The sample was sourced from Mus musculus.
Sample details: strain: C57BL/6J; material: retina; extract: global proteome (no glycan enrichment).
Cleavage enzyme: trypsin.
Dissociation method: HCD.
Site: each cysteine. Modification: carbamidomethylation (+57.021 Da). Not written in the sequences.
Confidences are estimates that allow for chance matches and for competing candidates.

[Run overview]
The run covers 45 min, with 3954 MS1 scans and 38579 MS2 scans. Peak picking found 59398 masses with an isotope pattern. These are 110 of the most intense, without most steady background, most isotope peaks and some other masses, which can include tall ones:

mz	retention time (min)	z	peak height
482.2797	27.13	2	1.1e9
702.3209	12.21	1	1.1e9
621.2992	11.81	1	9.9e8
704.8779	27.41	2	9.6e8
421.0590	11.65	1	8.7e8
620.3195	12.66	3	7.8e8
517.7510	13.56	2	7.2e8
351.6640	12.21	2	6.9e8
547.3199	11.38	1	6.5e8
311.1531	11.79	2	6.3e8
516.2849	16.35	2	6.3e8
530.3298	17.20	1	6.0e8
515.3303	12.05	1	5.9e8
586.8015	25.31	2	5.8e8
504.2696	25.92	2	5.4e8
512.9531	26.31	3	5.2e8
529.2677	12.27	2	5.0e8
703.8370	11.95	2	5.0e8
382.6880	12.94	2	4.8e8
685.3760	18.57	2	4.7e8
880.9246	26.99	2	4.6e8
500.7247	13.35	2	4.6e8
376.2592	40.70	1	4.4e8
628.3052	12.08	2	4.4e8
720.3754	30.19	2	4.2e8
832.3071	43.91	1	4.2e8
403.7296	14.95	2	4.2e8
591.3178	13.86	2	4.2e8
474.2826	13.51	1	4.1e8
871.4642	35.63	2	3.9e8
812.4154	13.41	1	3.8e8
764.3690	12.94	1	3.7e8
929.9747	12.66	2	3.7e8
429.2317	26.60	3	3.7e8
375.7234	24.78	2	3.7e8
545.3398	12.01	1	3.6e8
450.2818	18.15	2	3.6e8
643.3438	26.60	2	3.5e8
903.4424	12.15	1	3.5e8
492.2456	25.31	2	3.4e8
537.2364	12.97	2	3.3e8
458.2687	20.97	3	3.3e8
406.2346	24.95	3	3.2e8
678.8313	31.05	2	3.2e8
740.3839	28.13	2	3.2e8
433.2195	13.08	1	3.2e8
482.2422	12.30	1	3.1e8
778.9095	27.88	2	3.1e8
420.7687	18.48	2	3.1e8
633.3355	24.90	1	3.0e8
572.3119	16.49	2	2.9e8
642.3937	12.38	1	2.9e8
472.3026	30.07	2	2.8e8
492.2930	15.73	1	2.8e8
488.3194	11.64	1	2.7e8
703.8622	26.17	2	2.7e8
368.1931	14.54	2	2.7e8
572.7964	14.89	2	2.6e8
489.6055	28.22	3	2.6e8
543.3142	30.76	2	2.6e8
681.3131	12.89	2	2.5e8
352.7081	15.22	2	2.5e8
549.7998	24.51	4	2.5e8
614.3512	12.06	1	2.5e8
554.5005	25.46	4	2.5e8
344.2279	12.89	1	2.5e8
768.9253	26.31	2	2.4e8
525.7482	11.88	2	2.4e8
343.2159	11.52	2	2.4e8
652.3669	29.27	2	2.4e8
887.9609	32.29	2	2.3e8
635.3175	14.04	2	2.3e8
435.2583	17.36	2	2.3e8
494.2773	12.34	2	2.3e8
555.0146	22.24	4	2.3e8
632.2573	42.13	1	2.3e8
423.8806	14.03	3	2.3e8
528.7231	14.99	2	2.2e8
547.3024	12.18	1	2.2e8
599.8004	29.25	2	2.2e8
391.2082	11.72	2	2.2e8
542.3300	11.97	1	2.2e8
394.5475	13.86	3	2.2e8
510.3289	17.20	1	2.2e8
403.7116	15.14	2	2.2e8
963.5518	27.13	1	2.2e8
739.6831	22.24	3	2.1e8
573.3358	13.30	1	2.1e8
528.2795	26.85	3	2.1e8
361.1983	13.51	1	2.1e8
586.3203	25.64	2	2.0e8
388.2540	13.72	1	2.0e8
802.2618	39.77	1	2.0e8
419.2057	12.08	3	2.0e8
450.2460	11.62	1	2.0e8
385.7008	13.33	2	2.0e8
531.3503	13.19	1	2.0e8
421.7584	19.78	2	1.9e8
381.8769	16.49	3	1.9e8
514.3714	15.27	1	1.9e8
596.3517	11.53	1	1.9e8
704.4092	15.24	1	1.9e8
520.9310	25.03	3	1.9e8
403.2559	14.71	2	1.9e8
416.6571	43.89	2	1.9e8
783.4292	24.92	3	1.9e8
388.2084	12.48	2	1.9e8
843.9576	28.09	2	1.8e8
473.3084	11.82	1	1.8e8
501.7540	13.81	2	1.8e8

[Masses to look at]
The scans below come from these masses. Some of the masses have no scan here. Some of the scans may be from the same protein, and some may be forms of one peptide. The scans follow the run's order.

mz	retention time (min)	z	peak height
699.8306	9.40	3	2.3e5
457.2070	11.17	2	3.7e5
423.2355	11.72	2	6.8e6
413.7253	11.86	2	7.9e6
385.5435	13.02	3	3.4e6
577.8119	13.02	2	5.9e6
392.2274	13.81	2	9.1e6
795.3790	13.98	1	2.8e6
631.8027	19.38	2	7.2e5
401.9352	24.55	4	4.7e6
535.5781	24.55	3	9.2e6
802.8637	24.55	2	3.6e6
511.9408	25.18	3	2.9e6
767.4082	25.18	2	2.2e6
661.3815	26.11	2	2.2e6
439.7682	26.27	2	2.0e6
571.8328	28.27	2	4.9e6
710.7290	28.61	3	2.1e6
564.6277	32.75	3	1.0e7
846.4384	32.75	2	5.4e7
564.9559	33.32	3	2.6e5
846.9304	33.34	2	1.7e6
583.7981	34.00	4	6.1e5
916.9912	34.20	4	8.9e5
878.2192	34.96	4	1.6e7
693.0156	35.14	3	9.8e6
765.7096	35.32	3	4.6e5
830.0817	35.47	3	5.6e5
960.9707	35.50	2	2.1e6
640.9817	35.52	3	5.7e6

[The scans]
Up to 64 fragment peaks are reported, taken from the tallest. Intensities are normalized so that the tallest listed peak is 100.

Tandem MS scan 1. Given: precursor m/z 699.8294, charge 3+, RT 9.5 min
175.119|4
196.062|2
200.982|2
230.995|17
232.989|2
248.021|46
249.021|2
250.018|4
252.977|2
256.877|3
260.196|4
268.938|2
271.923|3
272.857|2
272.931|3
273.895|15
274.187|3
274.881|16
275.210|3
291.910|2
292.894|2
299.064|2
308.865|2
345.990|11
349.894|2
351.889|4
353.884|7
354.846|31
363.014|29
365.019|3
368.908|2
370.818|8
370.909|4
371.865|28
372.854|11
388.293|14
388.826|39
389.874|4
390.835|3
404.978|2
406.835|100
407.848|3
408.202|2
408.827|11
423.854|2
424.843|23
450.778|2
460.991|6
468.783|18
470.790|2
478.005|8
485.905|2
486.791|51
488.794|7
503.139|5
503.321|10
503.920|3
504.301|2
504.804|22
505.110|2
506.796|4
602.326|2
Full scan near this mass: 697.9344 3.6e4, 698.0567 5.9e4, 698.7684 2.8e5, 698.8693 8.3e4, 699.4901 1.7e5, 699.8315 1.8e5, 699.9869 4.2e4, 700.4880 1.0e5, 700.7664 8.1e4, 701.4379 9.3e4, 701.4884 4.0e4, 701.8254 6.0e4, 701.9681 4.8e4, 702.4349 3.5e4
Ion assignments: -
Peptide: unidentified

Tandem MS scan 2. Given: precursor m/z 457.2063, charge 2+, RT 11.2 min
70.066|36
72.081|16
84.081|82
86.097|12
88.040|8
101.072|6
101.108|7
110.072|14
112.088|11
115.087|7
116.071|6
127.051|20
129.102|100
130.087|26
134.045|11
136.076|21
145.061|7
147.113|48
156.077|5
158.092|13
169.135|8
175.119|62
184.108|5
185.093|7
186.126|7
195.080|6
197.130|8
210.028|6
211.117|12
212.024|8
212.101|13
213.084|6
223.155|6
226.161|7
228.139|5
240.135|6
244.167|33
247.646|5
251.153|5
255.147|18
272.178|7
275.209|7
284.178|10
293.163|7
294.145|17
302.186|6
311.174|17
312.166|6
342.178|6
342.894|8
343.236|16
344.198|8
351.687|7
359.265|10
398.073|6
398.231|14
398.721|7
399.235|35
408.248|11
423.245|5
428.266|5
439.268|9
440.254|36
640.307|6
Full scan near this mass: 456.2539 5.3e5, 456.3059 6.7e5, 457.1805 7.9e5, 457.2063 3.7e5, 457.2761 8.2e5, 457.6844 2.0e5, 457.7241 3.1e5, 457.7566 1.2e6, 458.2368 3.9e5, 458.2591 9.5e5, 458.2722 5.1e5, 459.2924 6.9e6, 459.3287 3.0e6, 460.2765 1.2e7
Ion assignments: -
Peptide: none found

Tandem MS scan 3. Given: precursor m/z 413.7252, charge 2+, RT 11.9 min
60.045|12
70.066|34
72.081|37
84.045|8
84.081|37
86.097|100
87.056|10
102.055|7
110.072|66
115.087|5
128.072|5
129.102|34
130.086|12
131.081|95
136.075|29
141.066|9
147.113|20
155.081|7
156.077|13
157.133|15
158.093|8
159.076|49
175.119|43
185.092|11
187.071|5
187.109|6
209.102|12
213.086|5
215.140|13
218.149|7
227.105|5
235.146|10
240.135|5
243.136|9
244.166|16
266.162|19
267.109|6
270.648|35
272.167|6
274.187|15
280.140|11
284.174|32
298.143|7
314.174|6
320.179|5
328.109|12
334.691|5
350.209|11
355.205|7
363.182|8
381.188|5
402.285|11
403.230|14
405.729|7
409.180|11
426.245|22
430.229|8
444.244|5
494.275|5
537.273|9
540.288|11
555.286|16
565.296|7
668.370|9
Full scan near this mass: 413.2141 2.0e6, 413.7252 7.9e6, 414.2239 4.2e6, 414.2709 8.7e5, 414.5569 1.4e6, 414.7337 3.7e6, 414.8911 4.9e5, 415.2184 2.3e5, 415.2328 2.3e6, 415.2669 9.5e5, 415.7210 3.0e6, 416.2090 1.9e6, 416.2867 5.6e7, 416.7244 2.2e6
Ion assignments:
147.11: y1
284.17: y2
355.21: y3
426.25: y4
555.29: y5
668.37: y6
334.69: y6^2
159.08: b2
129.10: y1-18
130.09: y1-17
266.16: y2-18
537.27: y5-18
141.07: b2-18
60.05: a1
131.08: a2
244.17: a3
209.10: int(AH)
215.14: int(LE-28)
243.14: int(LE)
280.14: int(AAH)
409.18: int(EAAH)
84.05: Imm-E-18
84.08: Imm-K-17
86.10: Imm-L/I
102.06: Imm-E
110.07: Imm-H
Peptide: SALEAAHK 99%

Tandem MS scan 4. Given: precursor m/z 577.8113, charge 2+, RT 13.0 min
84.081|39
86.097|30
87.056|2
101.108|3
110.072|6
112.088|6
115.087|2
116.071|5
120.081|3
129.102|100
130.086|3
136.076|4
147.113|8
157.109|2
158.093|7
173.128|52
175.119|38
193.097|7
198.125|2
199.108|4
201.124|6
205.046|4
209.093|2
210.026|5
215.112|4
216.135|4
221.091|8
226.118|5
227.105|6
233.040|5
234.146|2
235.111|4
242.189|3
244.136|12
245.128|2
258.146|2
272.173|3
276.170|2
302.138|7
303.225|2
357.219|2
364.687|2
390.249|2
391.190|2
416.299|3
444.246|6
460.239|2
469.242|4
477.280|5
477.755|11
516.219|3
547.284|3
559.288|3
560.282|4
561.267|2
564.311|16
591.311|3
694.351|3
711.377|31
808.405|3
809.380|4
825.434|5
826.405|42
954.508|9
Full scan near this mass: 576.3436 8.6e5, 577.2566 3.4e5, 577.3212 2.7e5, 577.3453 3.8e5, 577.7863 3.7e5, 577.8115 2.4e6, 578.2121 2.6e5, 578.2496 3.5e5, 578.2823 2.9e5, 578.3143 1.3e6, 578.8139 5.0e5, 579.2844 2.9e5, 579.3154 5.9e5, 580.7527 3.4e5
Ion assignments:
175.12: y1
390.25: y3
477.28: y4
564.31: y5
711.38: y6
826.41: y7
954.51: y8
477.76: y8^2
201.12: b2
444.25: b4
591.31: b5
157.11: y1-18
158.09: y1-17
547.28: y5-17
694.35: y6-17
808.41: y7-18
809.38: y7-17
469.24: y8-17^2
173.13: a2
198.13: int(SK-18)
216.14: int(SK)
242.19: int(LK)
84.08: Imm-K-17
86.10: Imm-L/I
101.11: Imm-K
112.09: Imm-R-17
120.08: Imm-F
Peptide: SLKDFSSSKR 99%

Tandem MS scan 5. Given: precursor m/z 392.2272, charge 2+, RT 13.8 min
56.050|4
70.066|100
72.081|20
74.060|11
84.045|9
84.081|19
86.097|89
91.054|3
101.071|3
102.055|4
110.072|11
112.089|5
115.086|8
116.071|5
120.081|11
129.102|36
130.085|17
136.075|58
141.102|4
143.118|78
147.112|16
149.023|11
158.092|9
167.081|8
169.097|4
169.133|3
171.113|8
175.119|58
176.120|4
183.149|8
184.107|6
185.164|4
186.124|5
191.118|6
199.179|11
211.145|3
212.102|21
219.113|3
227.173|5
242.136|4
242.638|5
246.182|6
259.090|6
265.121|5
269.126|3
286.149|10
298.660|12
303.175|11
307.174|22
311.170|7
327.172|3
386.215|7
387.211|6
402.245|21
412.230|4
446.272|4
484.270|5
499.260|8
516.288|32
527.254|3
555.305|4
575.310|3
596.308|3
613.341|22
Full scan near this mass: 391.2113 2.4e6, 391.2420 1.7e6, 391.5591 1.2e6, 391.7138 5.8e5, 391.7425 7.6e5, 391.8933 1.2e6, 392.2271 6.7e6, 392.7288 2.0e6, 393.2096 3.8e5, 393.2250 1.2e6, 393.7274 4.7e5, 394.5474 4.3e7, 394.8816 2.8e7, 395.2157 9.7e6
Ion assignments:
175.12: y1
303.18: y2
402.25: y3
516.29: y4
613.34: y5
307.17: y5^2
171.11: b2
158.09: y1-17
286.15: y2-17
499.26: y4-17
298.66: y5-17^2
143.12: a2
183.15: int(LP-28)
184.11: int(PN-28)
211.15: int(LP)
212.10: int(PN)
311.17: int(PNV)
70.07: Imm-P
72.08: Imm-V
84.05: Imm-Q-17
86.10: Imm-L/I
101.07: Imm-Q
176.12: y1 M+1
Peptide: GLPNVQR 80%

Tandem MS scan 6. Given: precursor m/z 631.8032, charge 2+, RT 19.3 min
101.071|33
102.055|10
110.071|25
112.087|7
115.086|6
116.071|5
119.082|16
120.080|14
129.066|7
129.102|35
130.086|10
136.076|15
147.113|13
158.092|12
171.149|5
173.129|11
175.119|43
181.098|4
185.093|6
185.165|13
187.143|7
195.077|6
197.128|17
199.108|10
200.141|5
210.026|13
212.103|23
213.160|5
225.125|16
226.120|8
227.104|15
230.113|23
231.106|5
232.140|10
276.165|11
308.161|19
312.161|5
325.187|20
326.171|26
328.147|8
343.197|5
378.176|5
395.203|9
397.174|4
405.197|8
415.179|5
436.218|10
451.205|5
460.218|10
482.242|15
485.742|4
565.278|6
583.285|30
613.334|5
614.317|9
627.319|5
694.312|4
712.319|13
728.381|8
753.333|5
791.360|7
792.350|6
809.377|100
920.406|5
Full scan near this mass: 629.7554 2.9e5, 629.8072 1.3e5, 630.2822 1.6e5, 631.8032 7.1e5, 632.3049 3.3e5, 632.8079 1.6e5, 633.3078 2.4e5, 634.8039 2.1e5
Ion assignments:
175.12: y1
232.14: y2
395.20: y3
482.24: y4
583.29: y5
712.32: y6
809.38: y7
405.20: y7^2
225.13: b2
326.17: b3
158.09: y1-17
378.18: y3-17
565.28: y5-18
694.31: y6-18
791.36: y7-18
792.35: y7-17
920.41: y8-17
460.22: y8-18^2
308.16: b3-18
436.22: b4-18
197.13: a2
199.11: int(PE-28)
212.10: int(TQ-18)
226.12: int(QP)
227.10: int(PE)
230.11: int(TQ)
325.19: int(LTQ-18)
328.15: int(PET)
343.20: int(LTQ)
101.07: Imm-Q
102.06: Imm-E
112.09: Imm-R-17
136.08: Imm-Y
Peptide: [-17.0265]-QLTQPETSYGR 99%

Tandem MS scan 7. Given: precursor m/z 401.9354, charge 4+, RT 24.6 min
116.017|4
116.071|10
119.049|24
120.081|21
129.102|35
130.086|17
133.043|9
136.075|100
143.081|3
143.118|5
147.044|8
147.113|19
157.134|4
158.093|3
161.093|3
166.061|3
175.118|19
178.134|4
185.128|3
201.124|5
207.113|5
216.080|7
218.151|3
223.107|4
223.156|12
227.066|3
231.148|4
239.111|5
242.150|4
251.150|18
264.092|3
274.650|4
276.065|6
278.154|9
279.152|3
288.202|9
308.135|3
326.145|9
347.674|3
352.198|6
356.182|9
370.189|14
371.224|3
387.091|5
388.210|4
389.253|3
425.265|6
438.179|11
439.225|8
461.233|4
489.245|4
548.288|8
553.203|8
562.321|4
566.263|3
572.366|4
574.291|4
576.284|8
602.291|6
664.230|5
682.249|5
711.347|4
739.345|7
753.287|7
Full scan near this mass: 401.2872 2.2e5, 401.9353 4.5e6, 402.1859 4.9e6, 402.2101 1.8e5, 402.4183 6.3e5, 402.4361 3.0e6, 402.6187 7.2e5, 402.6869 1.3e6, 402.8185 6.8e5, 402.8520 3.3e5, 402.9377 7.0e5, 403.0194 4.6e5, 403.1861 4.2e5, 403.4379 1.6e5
Ion assignments:
147.11: y1
278.15: y2
438.18: y3
553.20: y4
682.25: y5
753.29: y6
602.29: b5
739.35: b6
129.10: y1-18
130.09: y1-17
664.23: y5-18
223.11: a2
574.29: a5
308.14: int(STH-18)
326.15: int(STH)
352.20: int(THL)
439.23: int(STHL)
133.04: Imm-C(cam)
136.08: Imm-Y
Peptide: YSTHLHLAEDCMK 99%

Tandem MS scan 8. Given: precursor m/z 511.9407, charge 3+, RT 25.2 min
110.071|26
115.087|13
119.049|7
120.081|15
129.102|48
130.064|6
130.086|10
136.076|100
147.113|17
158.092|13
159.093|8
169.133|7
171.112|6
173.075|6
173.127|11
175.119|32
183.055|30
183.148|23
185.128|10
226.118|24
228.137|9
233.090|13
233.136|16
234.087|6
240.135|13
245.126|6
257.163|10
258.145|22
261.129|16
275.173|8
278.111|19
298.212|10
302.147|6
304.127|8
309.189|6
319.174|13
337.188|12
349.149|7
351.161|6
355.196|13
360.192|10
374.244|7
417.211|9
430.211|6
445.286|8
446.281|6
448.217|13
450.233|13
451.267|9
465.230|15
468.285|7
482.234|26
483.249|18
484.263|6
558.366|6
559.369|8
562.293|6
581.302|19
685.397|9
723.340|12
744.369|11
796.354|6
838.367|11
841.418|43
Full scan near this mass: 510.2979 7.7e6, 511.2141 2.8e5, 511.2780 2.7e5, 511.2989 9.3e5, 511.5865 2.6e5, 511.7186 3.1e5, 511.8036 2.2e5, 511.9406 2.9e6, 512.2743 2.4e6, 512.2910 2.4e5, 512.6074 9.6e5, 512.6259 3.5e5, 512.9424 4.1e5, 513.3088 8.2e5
Ion assignments:
175.12: y1
319.17: y3
482.23: y4
581.30: y5
744.37: y6
841.42: y7
258.15: b2
355.20: b3
158.09: y1-17
245.13: y2-17
302.15: y3-17
240.14: b2-18
337.19: b3-18
562.29: b5-18
360.19: int(PYV)
451.27: int(KPQP)
136.08: Imm-Y
Peptide: EKPQPIPYVYGSR 99%

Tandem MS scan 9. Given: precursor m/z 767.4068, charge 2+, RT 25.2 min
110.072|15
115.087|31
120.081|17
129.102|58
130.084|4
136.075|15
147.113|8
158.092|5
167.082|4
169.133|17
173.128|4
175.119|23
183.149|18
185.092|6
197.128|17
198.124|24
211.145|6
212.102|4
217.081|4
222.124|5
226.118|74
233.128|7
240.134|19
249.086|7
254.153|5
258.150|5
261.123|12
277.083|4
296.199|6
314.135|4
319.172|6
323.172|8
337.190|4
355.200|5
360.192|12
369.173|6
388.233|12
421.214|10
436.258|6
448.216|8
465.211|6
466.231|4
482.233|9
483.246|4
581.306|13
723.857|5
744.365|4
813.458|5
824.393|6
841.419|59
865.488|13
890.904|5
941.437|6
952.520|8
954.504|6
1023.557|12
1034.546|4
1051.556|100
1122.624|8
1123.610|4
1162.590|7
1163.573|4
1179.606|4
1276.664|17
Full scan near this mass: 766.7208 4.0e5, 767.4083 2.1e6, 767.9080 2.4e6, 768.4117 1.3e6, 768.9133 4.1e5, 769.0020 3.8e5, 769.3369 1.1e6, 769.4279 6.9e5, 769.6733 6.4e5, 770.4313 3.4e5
Same neutral mass as scan 8, at another charge and at about the same time. Recurring here: that scan's b2, b3, y1, y3, y4, y5, y6 and y7.
Ion assignments:
175.12: y1
319.17: y3
482.23: y4
581.31: y5
744.37: y6
841.42: y7
421.21: y7^2
954.50: y8
1051.56: y9
1179.61: y10
1276.66: y11
258.15: b2
355.20: b3
158.09: y1-17
465.21: y4-17
824.39: y7-17
1162.59: y10-17
240.13: b2-18
337.19: b3-18
466.23: b4-17
183.15: int(PI-28)
198.12: int(PQ-28)
211.15: int(PI)
226.12: int(PQ)
233.13: int(PY-28)
261.12: int(PY)
323.17: int(PQP)
360.19: int(PYV)
436.26: int(PQPI)
136.08: Imm-Y
Peptide: EKPQPIPYVYGSR 99%

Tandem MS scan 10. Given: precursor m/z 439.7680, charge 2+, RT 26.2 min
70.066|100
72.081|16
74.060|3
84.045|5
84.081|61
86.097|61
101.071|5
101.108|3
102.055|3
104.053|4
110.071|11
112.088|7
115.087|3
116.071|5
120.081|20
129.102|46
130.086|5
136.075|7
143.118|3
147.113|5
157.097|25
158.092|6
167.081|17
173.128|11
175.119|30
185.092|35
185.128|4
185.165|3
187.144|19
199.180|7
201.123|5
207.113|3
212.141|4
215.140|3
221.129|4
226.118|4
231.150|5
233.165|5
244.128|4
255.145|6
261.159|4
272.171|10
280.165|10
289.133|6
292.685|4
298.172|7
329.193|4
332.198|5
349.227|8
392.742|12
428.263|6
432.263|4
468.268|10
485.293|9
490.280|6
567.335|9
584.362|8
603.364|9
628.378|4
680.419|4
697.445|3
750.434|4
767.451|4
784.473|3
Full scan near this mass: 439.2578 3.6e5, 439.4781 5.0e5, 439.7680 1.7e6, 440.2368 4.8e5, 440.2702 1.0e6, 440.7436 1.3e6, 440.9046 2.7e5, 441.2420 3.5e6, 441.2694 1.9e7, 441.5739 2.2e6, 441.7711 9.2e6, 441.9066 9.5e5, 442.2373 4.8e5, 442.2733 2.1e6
Ion assignments:
175.12: y1
490.28: y4
603.36: y5
750.43: y6
158.09: y1-17
289.13: y2-17
101.11: a1
332.20: int(FLA)
84.08: Imm-K-17
86.10: Imm-L/I
104.05: Imm-M
112.09: Imm-R-17
120.08: Imm-F
Peptide: KFLALMR 99%

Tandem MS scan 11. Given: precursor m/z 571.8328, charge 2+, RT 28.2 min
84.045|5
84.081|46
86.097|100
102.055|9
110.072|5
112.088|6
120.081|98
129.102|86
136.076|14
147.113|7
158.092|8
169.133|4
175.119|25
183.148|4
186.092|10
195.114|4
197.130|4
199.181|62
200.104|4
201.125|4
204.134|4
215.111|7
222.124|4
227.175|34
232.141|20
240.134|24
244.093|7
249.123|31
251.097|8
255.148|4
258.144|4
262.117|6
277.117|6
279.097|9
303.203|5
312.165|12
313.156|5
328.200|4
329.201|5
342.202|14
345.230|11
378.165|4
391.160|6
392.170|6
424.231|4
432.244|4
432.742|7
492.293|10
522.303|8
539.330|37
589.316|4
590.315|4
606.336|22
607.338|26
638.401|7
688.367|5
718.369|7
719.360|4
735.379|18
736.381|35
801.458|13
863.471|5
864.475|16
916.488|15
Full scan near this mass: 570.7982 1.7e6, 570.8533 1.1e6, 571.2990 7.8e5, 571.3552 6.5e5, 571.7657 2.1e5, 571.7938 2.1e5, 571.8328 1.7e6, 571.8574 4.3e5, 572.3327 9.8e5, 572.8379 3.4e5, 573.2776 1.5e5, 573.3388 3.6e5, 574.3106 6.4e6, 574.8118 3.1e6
Ion assignments:
175.12: y1
539.33: y5
638.40: y6
801.46: y7
916.49: y8
227.18: b2
342.20: b3
158.09: y1-17
255.15: y2-17
312.17: y3-17
522.30: y5-17
199.18: a2
378.17: int(DYV)
86.10: Imm-L/I
112.09: Imm-R-17
136.08: Imm-Y
Peptide: LLDYVPIGPR 99%

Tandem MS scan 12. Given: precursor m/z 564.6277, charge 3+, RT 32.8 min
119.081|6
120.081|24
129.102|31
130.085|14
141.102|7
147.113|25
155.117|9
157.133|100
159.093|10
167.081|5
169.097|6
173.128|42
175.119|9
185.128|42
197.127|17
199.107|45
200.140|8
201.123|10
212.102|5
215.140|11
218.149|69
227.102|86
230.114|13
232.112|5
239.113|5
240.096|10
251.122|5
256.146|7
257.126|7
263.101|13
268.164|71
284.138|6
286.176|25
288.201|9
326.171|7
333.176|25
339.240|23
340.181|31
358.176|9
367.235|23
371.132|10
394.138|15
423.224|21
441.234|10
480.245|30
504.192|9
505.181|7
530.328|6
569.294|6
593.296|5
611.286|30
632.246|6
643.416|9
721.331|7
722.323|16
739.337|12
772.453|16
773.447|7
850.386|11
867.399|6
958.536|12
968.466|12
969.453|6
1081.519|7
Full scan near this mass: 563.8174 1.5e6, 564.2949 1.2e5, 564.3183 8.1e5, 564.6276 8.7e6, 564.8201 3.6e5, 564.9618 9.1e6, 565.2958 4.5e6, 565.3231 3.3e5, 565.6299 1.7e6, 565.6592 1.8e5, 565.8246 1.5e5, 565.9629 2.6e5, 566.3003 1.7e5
Ion assignments:
147.11: y1
218.15: y2
333.18: y3
480.25: y4
611.29: y5
739.34: y6
867.40: y7
185.13: b2
286.18: b3
129.10: y1-18
130.09: y1-17
200.14: y2-18
201.12: y2-17
232.11: y4-17^2
721.33: y6-18
722.32: y6-17
268.16: b3-18
367.24: b4-18
157.13: a2
197.13: int(VP)
199.11: int(PE-28)
212.10: int(TQ-18)
215.14: int(LT)
227.10: int(PE)
230.11: int(TQ)
257.13: int(QQ)
263.10: int(FD)
326.17: int(VPE)
441.23: int(PELT)
569.29: int(PELTQ)
120.08: Imm-F
Peptide: ALTVPELTQQMFDAK 99%
Another precursor seems to contribute: APWELLELR (2+), giving b2 169.10, y1 175.12, y2 288.20, y4 530.33, y5 643.42, y6 772.45, y7 958.54

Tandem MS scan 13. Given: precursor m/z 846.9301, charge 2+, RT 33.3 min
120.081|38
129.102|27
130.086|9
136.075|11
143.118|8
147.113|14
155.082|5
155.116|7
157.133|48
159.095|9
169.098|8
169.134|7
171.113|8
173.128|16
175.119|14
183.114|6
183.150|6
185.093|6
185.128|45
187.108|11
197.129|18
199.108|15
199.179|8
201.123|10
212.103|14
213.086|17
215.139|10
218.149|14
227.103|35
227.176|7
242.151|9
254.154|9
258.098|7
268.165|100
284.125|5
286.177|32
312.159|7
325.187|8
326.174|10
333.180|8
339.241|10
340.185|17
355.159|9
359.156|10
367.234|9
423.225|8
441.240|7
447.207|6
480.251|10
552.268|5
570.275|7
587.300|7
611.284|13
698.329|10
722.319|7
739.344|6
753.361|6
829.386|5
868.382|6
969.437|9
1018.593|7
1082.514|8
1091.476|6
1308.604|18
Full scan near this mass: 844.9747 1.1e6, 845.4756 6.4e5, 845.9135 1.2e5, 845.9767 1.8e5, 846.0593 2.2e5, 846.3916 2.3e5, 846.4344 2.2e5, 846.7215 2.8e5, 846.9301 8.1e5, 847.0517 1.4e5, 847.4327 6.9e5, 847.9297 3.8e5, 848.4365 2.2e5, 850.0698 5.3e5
Against scan 12, the neutral mass is about 0.98 Da heavier. Recurring here: that scan's b2, b3, y1, y2, y3, y4, y5 and y6. Moved by the same mass: that scan's y7 to 868.38.
Ion assignments:
147.11: y1
218.15: y2
333.18: y3
480.25: y4
611.28: y5
739.34: y6
868.38: y7
969.44: y8
1082.51: y9
1308.60: y11
185.13: b2
286.18: b3
129.10: y1-18
130.09: y1-17
201.12: y2-17
722.32: y6-17
268.17: b3-18
367.23: b4-18
157.13: a2
169.13: int(VP-28)
197.13: int(VP)
199.11: int(PE-28)
215.14: int(LT)
227.10: int(PE)
340.19: int(PEL)
359.16: int(TQ[+0.9840]Q)
570.28: int(PELTQ[+0.9840])
120.08: Imm-F
Peptide: ALTVPELTQ[+0.9840]QMFDAK 95%

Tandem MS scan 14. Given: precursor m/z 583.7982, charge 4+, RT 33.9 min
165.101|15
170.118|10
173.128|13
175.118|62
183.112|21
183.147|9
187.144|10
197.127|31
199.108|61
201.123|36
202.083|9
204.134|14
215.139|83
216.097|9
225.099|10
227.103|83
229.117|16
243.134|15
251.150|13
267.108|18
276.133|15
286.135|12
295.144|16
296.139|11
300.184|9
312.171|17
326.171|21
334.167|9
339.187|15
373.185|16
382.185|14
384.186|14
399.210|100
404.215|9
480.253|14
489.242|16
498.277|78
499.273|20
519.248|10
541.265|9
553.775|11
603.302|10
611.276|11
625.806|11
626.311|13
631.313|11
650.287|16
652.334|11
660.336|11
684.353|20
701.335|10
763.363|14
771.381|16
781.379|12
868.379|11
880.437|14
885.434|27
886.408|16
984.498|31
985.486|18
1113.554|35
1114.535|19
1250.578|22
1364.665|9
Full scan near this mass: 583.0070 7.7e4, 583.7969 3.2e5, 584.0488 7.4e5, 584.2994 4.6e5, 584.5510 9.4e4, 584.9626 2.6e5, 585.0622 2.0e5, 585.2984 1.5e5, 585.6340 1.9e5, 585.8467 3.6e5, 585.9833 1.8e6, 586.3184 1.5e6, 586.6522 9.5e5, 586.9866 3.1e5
Ion assignments:
175.12: y1
399.21: y3
498.28: y4
684.35: y5
771.38: y6
885.43: y7
984.50: y8
1113.55: y9
1250.58: y10
625.81: y10^2
243.13: b2
382.19: y3-17
334.17: y5-17^2
215.14: a2
326.17: int(PEV)
373.19: int(SWV)
626.31: y10^2 M+1
Peptide: ELPEVTNSVLHEVNSWVSHR 99%

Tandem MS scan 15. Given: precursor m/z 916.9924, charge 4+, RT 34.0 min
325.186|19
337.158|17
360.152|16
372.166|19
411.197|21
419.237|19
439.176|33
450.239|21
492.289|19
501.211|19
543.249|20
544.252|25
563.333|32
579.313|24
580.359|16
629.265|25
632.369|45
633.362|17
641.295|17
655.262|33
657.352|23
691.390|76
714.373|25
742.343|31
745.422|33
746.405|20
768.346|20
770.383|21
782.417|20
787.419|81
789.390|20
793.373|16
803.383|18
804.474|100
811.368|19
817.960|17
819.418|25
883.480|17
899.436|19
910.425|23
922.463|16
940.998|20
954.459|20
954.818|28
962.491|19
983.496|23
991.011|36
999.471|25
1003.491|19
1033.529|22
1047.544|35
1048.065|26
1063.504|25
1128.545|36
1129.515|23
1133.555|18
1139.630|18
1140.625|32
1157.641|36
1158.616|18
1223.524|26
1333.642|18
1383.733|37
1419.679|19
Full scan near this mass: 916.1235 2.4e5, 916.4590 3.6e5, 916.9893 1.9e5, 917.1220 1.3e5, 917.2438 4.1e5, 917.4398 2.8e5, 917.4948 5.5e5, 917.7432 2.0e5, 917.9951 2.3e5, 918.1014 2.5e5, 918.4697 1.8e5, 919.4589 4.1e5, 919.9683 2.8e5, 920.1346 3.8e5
Ion assignments:
632.37: y5
1157.64: y10
817.96: y15^2
883.48: y16^2
991.01: y18^2
492.29: b4
563.33: b5
691.39: b6
804.47: b7
1139.63: y10-18
1140.63: y10-17
337.16: int(QHA)
439.18: int(PPED)
450.24: int(IQHA)
Peptide: LIQHAQIPPEDSEIITNMAHLGVPIVTDSTLRR 60%

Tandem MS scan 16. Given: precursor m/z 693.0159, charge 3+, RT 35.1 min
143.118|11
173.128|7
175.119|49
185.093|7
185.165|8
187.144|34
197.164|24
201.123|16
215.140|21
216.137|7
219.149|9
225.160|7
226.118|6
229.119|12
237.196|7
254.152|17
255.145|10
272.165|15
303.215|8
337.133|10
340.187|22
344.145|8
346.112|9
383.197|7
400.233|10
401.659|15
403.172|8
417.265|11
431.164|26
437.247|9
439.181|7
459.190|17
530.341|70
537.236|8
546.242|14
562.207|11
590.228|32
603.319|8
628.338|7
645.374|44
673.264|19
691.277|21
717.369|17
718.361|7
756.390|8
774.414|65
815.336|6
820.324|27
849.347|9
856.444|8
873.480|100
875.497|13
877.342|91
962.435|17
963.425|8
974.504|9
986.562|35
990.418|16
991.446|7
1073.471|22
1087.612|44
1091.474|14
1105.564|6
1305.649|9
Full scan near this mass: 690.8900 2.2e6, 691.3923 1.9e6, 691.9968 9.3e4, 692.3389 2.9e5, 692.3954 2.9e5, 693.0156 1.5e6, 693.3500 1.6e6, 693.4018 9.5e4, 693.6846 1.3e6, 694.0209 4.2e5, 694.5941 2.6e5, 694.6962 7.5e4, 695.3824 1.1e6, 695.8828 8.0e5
Ion assignments:
175.12: y1
303.22: y2
530.34: y4
645.37: y5
774.41: y6
873.48: y7
437.25: y7^2
986.56: y8
1087.61: y9
346.11: b3
459.19: b4
590.23: b5
691.28: b6
820.32: b7
877.34: b8
990.42: b9
1091.47: b10
400.23: y3-17
628.34: y5-17
756.39: y6-18
856.44: y7-17
185.09: b2-64
673.26: b6-18
1073.47: b10-18
849.35: a8
962.44: a9
187.14: int(IT-28)
201.12: int(VE-28)
215.14: int(IT)
229.12: int(VE)
344.15: int(VED)
Peptide: M[+15.9949]TD[-18.0106]IMTEGITIVEDINKR 55% or M[+15.9949]T[-18.0106]DIMTEGITIVEDINKR 30%
The peaks do not settle the modification site.

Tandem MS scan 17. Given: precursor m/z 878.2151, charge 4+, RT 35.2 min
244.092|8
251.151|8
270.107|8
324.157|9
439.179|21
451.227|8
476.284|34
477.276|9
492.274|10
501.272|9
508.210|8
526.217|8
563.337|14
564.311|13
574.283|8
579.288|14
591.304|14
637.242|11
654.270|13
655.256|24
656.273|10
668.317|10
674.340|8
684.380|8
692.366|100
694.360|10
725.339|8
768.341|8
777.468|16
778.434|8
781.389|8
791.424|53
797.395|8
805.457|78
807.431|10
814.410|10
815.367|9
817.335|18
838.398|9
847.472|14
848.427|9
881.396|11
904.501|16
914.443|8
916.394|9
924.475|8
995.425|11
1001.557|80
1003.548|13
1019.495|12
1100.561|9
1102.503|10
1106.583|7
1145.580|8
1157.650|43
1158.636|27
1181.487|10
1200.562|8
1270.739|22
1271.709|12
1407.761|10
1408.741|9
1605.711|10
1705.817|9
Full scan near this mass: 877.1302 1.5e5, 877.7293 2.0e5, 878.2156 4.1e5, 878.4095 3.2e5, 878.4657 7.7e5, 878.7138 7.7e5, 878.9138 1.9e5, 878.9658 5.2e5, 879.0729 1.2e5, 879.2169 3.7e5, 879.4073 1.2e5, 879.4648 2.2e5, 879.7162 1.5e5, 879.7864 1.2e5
Ion assignments:
476.28: y4
591.30: y5
791.42: y7
904.50: y8
1001.56: y9
1157.65: y11
1270.74: y12
684.38: y19^3
564.31: b5
692.37: b6
805.46: b7
574.28: y5-17
674.34: y6-18
492.27: y9-18^2
251.15: int(HL)
324.16: int(PPE)
439.18: int(PPED)
451.23: int(IQ[+0.9840]HA)
526.22: int(PPEDS)
655.26: int(PPEDSE)
Peptide: LIQ[+0.9840]HAQIPPEDSEIITNMAHLGVPIVTDSTLR 65% or LIQHAQ[+0.9840]IPPEDSEIITNMAHLGVPIVTDSTLR 20%
The peaks do not settle the modification site.

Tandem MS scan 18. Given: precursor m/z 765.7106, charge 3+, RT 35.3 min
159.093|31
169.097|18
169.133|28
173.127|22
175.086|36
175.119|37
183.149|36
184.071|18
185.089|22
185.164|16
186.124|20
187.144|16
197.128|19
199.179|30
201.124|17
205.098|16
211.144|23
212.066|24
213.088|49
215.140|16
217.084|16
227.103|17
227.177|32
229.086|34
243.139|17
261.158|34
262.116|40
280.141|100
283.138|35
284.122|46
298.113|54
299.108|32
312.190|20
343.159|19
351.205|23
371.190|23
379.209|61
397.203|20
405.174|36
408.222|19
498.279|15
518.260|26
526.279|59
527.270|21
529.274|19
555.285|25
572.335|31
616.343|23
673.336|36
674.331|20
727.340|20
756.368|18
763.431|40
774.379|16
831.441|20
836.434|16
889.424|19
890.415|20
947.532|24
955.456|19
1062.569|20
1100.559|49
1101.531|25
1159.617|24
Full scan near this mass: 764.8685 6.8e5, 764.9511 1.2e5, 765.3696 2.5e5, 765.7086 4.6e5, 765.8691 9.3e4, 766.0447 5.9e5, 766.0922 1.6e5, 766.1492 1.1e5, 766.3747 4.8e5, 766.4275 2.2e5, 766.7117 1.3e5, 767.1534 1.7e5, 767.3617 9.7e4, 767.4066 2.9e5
Ion assignments:
763.43: y6
947.53: y8
1062.57: y9
1159.62: y10
280.14: b3
379.21: b4
526.28: b5
673.34: b6
774.38: b7
889.42: b8
756.37: b7-18
498.28: a5
284.12: int(PDA)
371.19: int(NE[+14.0157]L)
397.20: int(PDAL)
405.17: int(FNE[+14.0157])
518.26: int(LFNE[+14.0157])
Peptide: AAHVFFTDSCPDALFNE[+14.0157]LVK 35%

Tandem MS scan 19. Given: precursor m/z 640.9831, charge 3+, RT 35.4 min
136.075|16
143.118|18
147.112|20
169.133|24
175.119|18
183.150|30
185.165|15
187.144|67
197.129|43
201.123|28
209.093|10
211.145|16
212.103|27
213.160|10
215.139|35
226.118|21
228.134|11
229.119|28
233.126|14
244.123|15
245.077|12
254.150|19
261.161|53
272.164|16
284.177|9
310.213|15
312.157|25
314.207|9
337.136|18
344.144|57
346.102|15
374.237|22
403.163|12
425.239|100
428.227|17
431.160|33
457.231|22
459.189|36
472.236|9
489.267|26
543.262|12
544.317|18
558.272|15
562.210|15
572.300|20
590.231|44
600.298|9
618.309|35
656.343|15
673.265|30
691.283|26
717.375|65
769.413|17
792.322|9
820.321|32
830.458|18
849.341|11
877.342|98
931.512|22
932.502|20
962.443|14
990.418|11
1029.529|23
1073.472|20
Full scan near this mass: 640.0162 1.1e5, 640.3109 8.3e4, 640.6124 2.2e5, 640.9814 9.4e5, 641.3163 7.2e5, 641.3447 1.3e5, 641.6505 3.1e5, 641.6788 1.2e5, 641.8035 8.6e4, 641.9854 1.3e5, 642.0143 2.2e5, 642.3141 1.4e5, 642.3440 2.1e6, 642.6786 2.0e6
Ion assignments:
147.11: y1
374.24: y3
489.27: y4
618.31: y5
717.38: y6
830.46: y7
931.51: y8
346.10: b3
459.19: b4
590.23: b5
691.28: b6
820.32: b7
877.34: b8
990.42: b9
472.24: y4-17
600.30: y5-18
673.27: b6-18
1073.47: b10-18
792.32: a7
849.34: a8
312.16: int(TD[-18.0106]I)
314.21: int(TIV)
344.14: int(VED)
457.23: int(IVED)
Peptide: M[+15.9949]TD[-18.0106]IMTEGITIVEDINK 55% or M[+15.9949]T[-18.0106]DIMTEGITIVEDINK 30%
The peaks do not settle the modification site.

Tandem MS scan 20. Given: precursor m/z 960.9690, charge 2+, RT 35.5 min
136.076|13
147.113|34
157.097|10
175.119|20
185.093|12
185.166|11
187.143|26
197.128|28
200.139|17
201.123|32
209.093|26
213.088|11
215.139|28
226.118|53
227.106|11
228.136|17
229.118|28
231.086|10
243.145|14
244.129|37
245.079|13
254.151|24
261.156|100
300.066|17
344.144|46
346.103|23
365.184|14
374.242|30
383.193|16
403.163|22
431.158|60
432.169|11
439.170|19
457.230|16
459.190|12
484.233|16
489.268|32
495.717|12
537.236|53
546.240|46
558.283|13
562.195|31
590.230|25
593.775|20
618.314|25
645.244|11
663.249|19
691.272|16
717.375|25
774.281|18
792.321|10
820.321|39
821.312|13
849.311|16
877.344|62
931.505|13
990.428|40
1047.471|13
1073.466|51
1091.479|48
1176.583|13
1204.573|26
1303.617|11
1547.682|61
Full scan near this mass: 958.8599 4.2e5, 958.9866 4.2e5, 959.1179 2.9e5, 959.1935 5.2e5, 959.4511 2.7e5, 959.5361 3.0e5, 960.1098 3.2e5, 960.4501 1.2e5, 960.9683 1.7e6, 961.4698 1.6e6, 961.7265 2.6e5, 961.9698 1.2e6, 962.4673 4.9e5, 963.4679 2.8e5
Ion assignments:
147.11: y1
261.16: y2
374.24: y3
489.27: y4
618.31: y5
717.38: y6
931.51: y8
346.10: b3
459.19: b4
590.23: b5
691.27: b6
820.32: b7
877.34: b8
990.43: b9
1091.48: b10
1204.57: b11
1303.62: b12
1547.68: b14
243.15: y2-18
244.13: y2-17
1073.47: b10-18
187.14: int(IT-28)
197.13: int(IT-18)
200.14: int(IN-28)
201.12: int(DI-28)
215.14: int(IT)
228.14: int(IN)
229.12: int(DI)
245.08: int(ED)
344.14: int(VED)
457.23: int(IVED)
Peptide: M[+15.9949]T[-18.0106]DIMTEGITIVEDINK 40% or M[+15.9949]TD[-18.0106]IMTEGITIVEDINK 40%
The peaks do not settle the modification site.

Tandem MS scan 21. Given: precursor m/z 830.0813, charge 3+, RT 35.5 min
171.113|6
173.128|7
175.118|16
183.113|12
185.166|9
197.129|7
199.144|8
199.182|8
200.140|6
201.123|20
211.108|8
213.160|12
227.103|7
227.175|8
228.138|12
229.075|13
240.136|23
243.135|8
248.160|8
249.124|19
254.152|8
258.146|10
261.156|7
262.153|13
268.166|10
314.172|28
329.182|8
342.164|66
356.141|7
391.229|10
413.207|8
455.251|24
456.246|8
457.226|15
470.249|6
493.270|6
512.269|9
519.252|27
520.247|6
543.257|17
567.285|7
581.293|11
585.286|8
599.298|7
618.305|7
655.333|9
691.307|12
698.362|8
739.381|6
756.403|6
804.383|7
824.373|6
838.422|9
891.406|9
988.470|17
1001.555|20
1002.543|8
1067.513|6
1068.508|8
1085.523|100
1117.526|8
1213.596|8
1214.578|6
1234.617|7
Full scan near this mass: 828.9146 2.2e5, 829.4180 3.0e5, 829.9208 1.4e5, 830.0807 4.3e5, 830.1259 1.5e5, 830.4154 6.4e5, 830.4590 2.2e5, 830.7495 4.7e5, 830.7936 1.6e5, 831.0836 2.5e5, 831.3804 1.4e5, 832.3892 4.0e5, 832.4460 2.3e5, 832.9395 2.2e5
Ion assignments:
175.12: y1
262.15: y2
519.25: y4
691.31: y6
804.38: y7
891.41: y8
988.47: y9
1085.52: y10
543.26: y10^2
1213.60: y11
342.16: b3
455.25: b4
512.27: b5
599.30: b6
1067.51: y10-18
1068.51: y10-17
581.29: b6-18
314.17: a3
171.11: int(LG)
173.13: int(SI-28)
183.11: int(SI-18)
199.18: int(LL-28)
201.12: int(SI)
227.18: int(LL)
258.15: int(EK)
Peptide: [+42.0106]-ADLLGSILSSM[+15.9949]EKPPSLGDQESR 99%

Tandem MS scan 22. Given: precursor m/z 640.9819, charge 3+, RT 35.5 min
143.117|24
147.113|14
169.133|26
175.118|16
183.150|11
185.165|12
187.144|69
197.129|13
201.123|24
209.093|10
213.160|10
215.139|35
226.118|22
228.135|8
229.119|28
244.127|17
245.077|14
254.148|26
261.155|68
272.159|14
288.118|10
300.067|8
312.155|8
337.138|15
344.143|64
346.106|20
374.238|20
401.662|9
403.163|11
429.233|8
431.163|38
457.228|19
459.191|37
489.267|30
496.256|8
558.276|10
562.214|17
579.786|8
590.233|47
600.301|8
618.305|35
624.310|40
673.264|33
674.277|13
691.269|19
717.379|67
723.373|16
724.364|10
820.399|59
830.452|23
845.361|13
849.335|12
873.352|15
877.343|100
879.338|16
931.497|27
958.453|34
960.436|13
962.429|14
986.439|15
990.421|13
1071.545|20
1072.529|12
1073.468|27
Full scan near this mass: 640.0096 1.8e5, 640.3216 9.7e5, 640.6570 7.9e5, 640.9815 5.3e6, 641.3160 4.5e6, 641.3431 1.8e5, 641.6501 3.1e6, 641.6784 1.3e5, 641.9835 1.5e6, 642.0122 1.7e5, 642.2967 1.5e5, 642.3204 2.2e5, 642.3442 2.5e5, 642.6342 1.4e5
Ion assignments:
147.11: y1
261.16: y2
374.24: y3
489.27: y4
618.31: y5
717.38: y6
830.45: y7
931.50: y8
346.11: b3
459.19: b4
590.23: b5
691.27: b6
877.34: b8
990.42: b9
244.13: y2-17
600.30: y5-18
723.37: y13-17^2
673.26: b6-18
1073.47: b10-18
962.43: a9
185.17: int(IV-28)
187.14: int(IT-28)
197.13: int(IT-18)
201.12: int(VE-28)
213.16: int(IV)
215.14: int(IT)
228.14: int(IN)
229.12: int(VE)
245.08: int(ED)
254.15: int(GIT-18)
272.16: int(GIT)
288.12: int(TEG)
312.16: int(TD[-18.0106]I)
344.14: int(VED)
457.23: int(IVED)
Peptide: M[+15.9949]TD[-18.0106]IMTEGITIVEDINK 55% or M[+15.9949]T[-18.0106]DIMTEGITIVEDINK 30%
The peaks do not settle the modification site.

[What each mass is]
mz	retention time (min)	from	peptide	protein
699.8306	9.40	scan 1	no label	-
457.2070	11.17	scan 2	no label	-
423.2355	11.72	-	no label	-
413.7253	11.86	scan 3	SALEAAHK	Adh5
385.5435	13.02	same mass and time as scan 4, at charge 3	SLKDFSSSKR	Stxbp1
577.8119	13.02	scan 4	SLKDFSSSKR	Stxbp1
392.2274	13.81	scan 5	GLPNVQR (uncertain)	Idh1, if the peptide is right
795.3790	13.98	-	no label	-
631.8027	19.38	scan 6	[-17.0265]-QLTQPETSYGR	Dbnl
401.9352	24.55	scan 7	YSTHLHLAEDCMK	Stxbp1
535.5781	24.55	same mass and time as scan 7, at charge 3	YSTHLHLAEDCMK	Stxbp1
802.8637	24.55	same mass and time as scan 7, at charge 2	YSTHLHLAEDCMK	Stxbp1
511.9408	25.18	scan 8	EKPQPIPYVYGSR	G6pdx
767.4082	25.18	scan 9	EKPQPIPYVYGSR	G6pdx
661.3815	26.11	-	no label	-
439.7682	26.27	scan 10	KFLALMR	Nsf
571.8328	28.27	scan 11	LLDYVPIGPR	Nsf
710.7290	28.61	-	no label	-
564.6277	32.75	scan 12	ALTVPELTQQMFDAK	Tubb4b (or a close relative)
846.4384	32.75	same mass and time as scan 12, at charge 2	ALTVPELTQQMFDAK	Tubb4b (or a close relative)
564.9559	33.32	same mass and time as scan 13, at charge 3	ALTVPELTQ[+0.9840]QMFDAK	Tubb4b (or a close relative)
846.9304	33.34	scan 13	ALTVPELTQ[+0.9840]QMFDAK	Tubb4b (or a close relative)
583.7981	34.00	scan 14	ELPEVTNSVLHEVNSWVSHR	Mgll
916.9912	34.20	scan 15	LIQHAQIPPEDSEIITNMAHLGVPIVTDSTLRR (uncertain)	Stxbp1, if the peptide is right
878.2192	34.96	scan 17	LIQ[+0.9840]HAQIPPEDSEIITNMAHLGVPIVTDSTLR (site uncertain)	Stxbp1
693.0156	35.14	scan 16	M[+15.9949]TD[-18.0106]IMTEGITIVEDINKR (site uncertain)	Stxbp1
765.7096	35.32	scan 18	AAHVFFTDSCPDALFNE[+14.0157]LVK (only a guess)	Stxbp1, if the peptide is right
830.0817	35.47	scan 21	[+42.0106]-ADLLGSILSSM[+15.9949]EKPPSLGDQESR	Spag7
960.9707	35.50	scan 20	M[+15.9949]T[-18.0106]DIMTEGITIVEDINK (only a guess)	Stxbp1, if the peptide is right
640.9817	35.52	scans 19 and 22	M[+15.9949]TD[-18.0106]IMTEGITIVEDINK (site uncertain)	Stxbp1

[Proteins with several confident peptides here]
- Scans 4, 7, 16, 17, 19 and 22: 5 peptides of Syntaxin-binding protein 1 (Stxbp1, O08599). These scans cover residues 47-64, 306-315, 344-356 and 426-457 of its 594 residues. Scans 15, 18 and 20 may belong here too.
- Scans 10 and 11: 2 peptides of Vesicle-fusing ATPase (Nsf, P46460). These scans cover residues 608-617 and 728-734 of its 744 residues.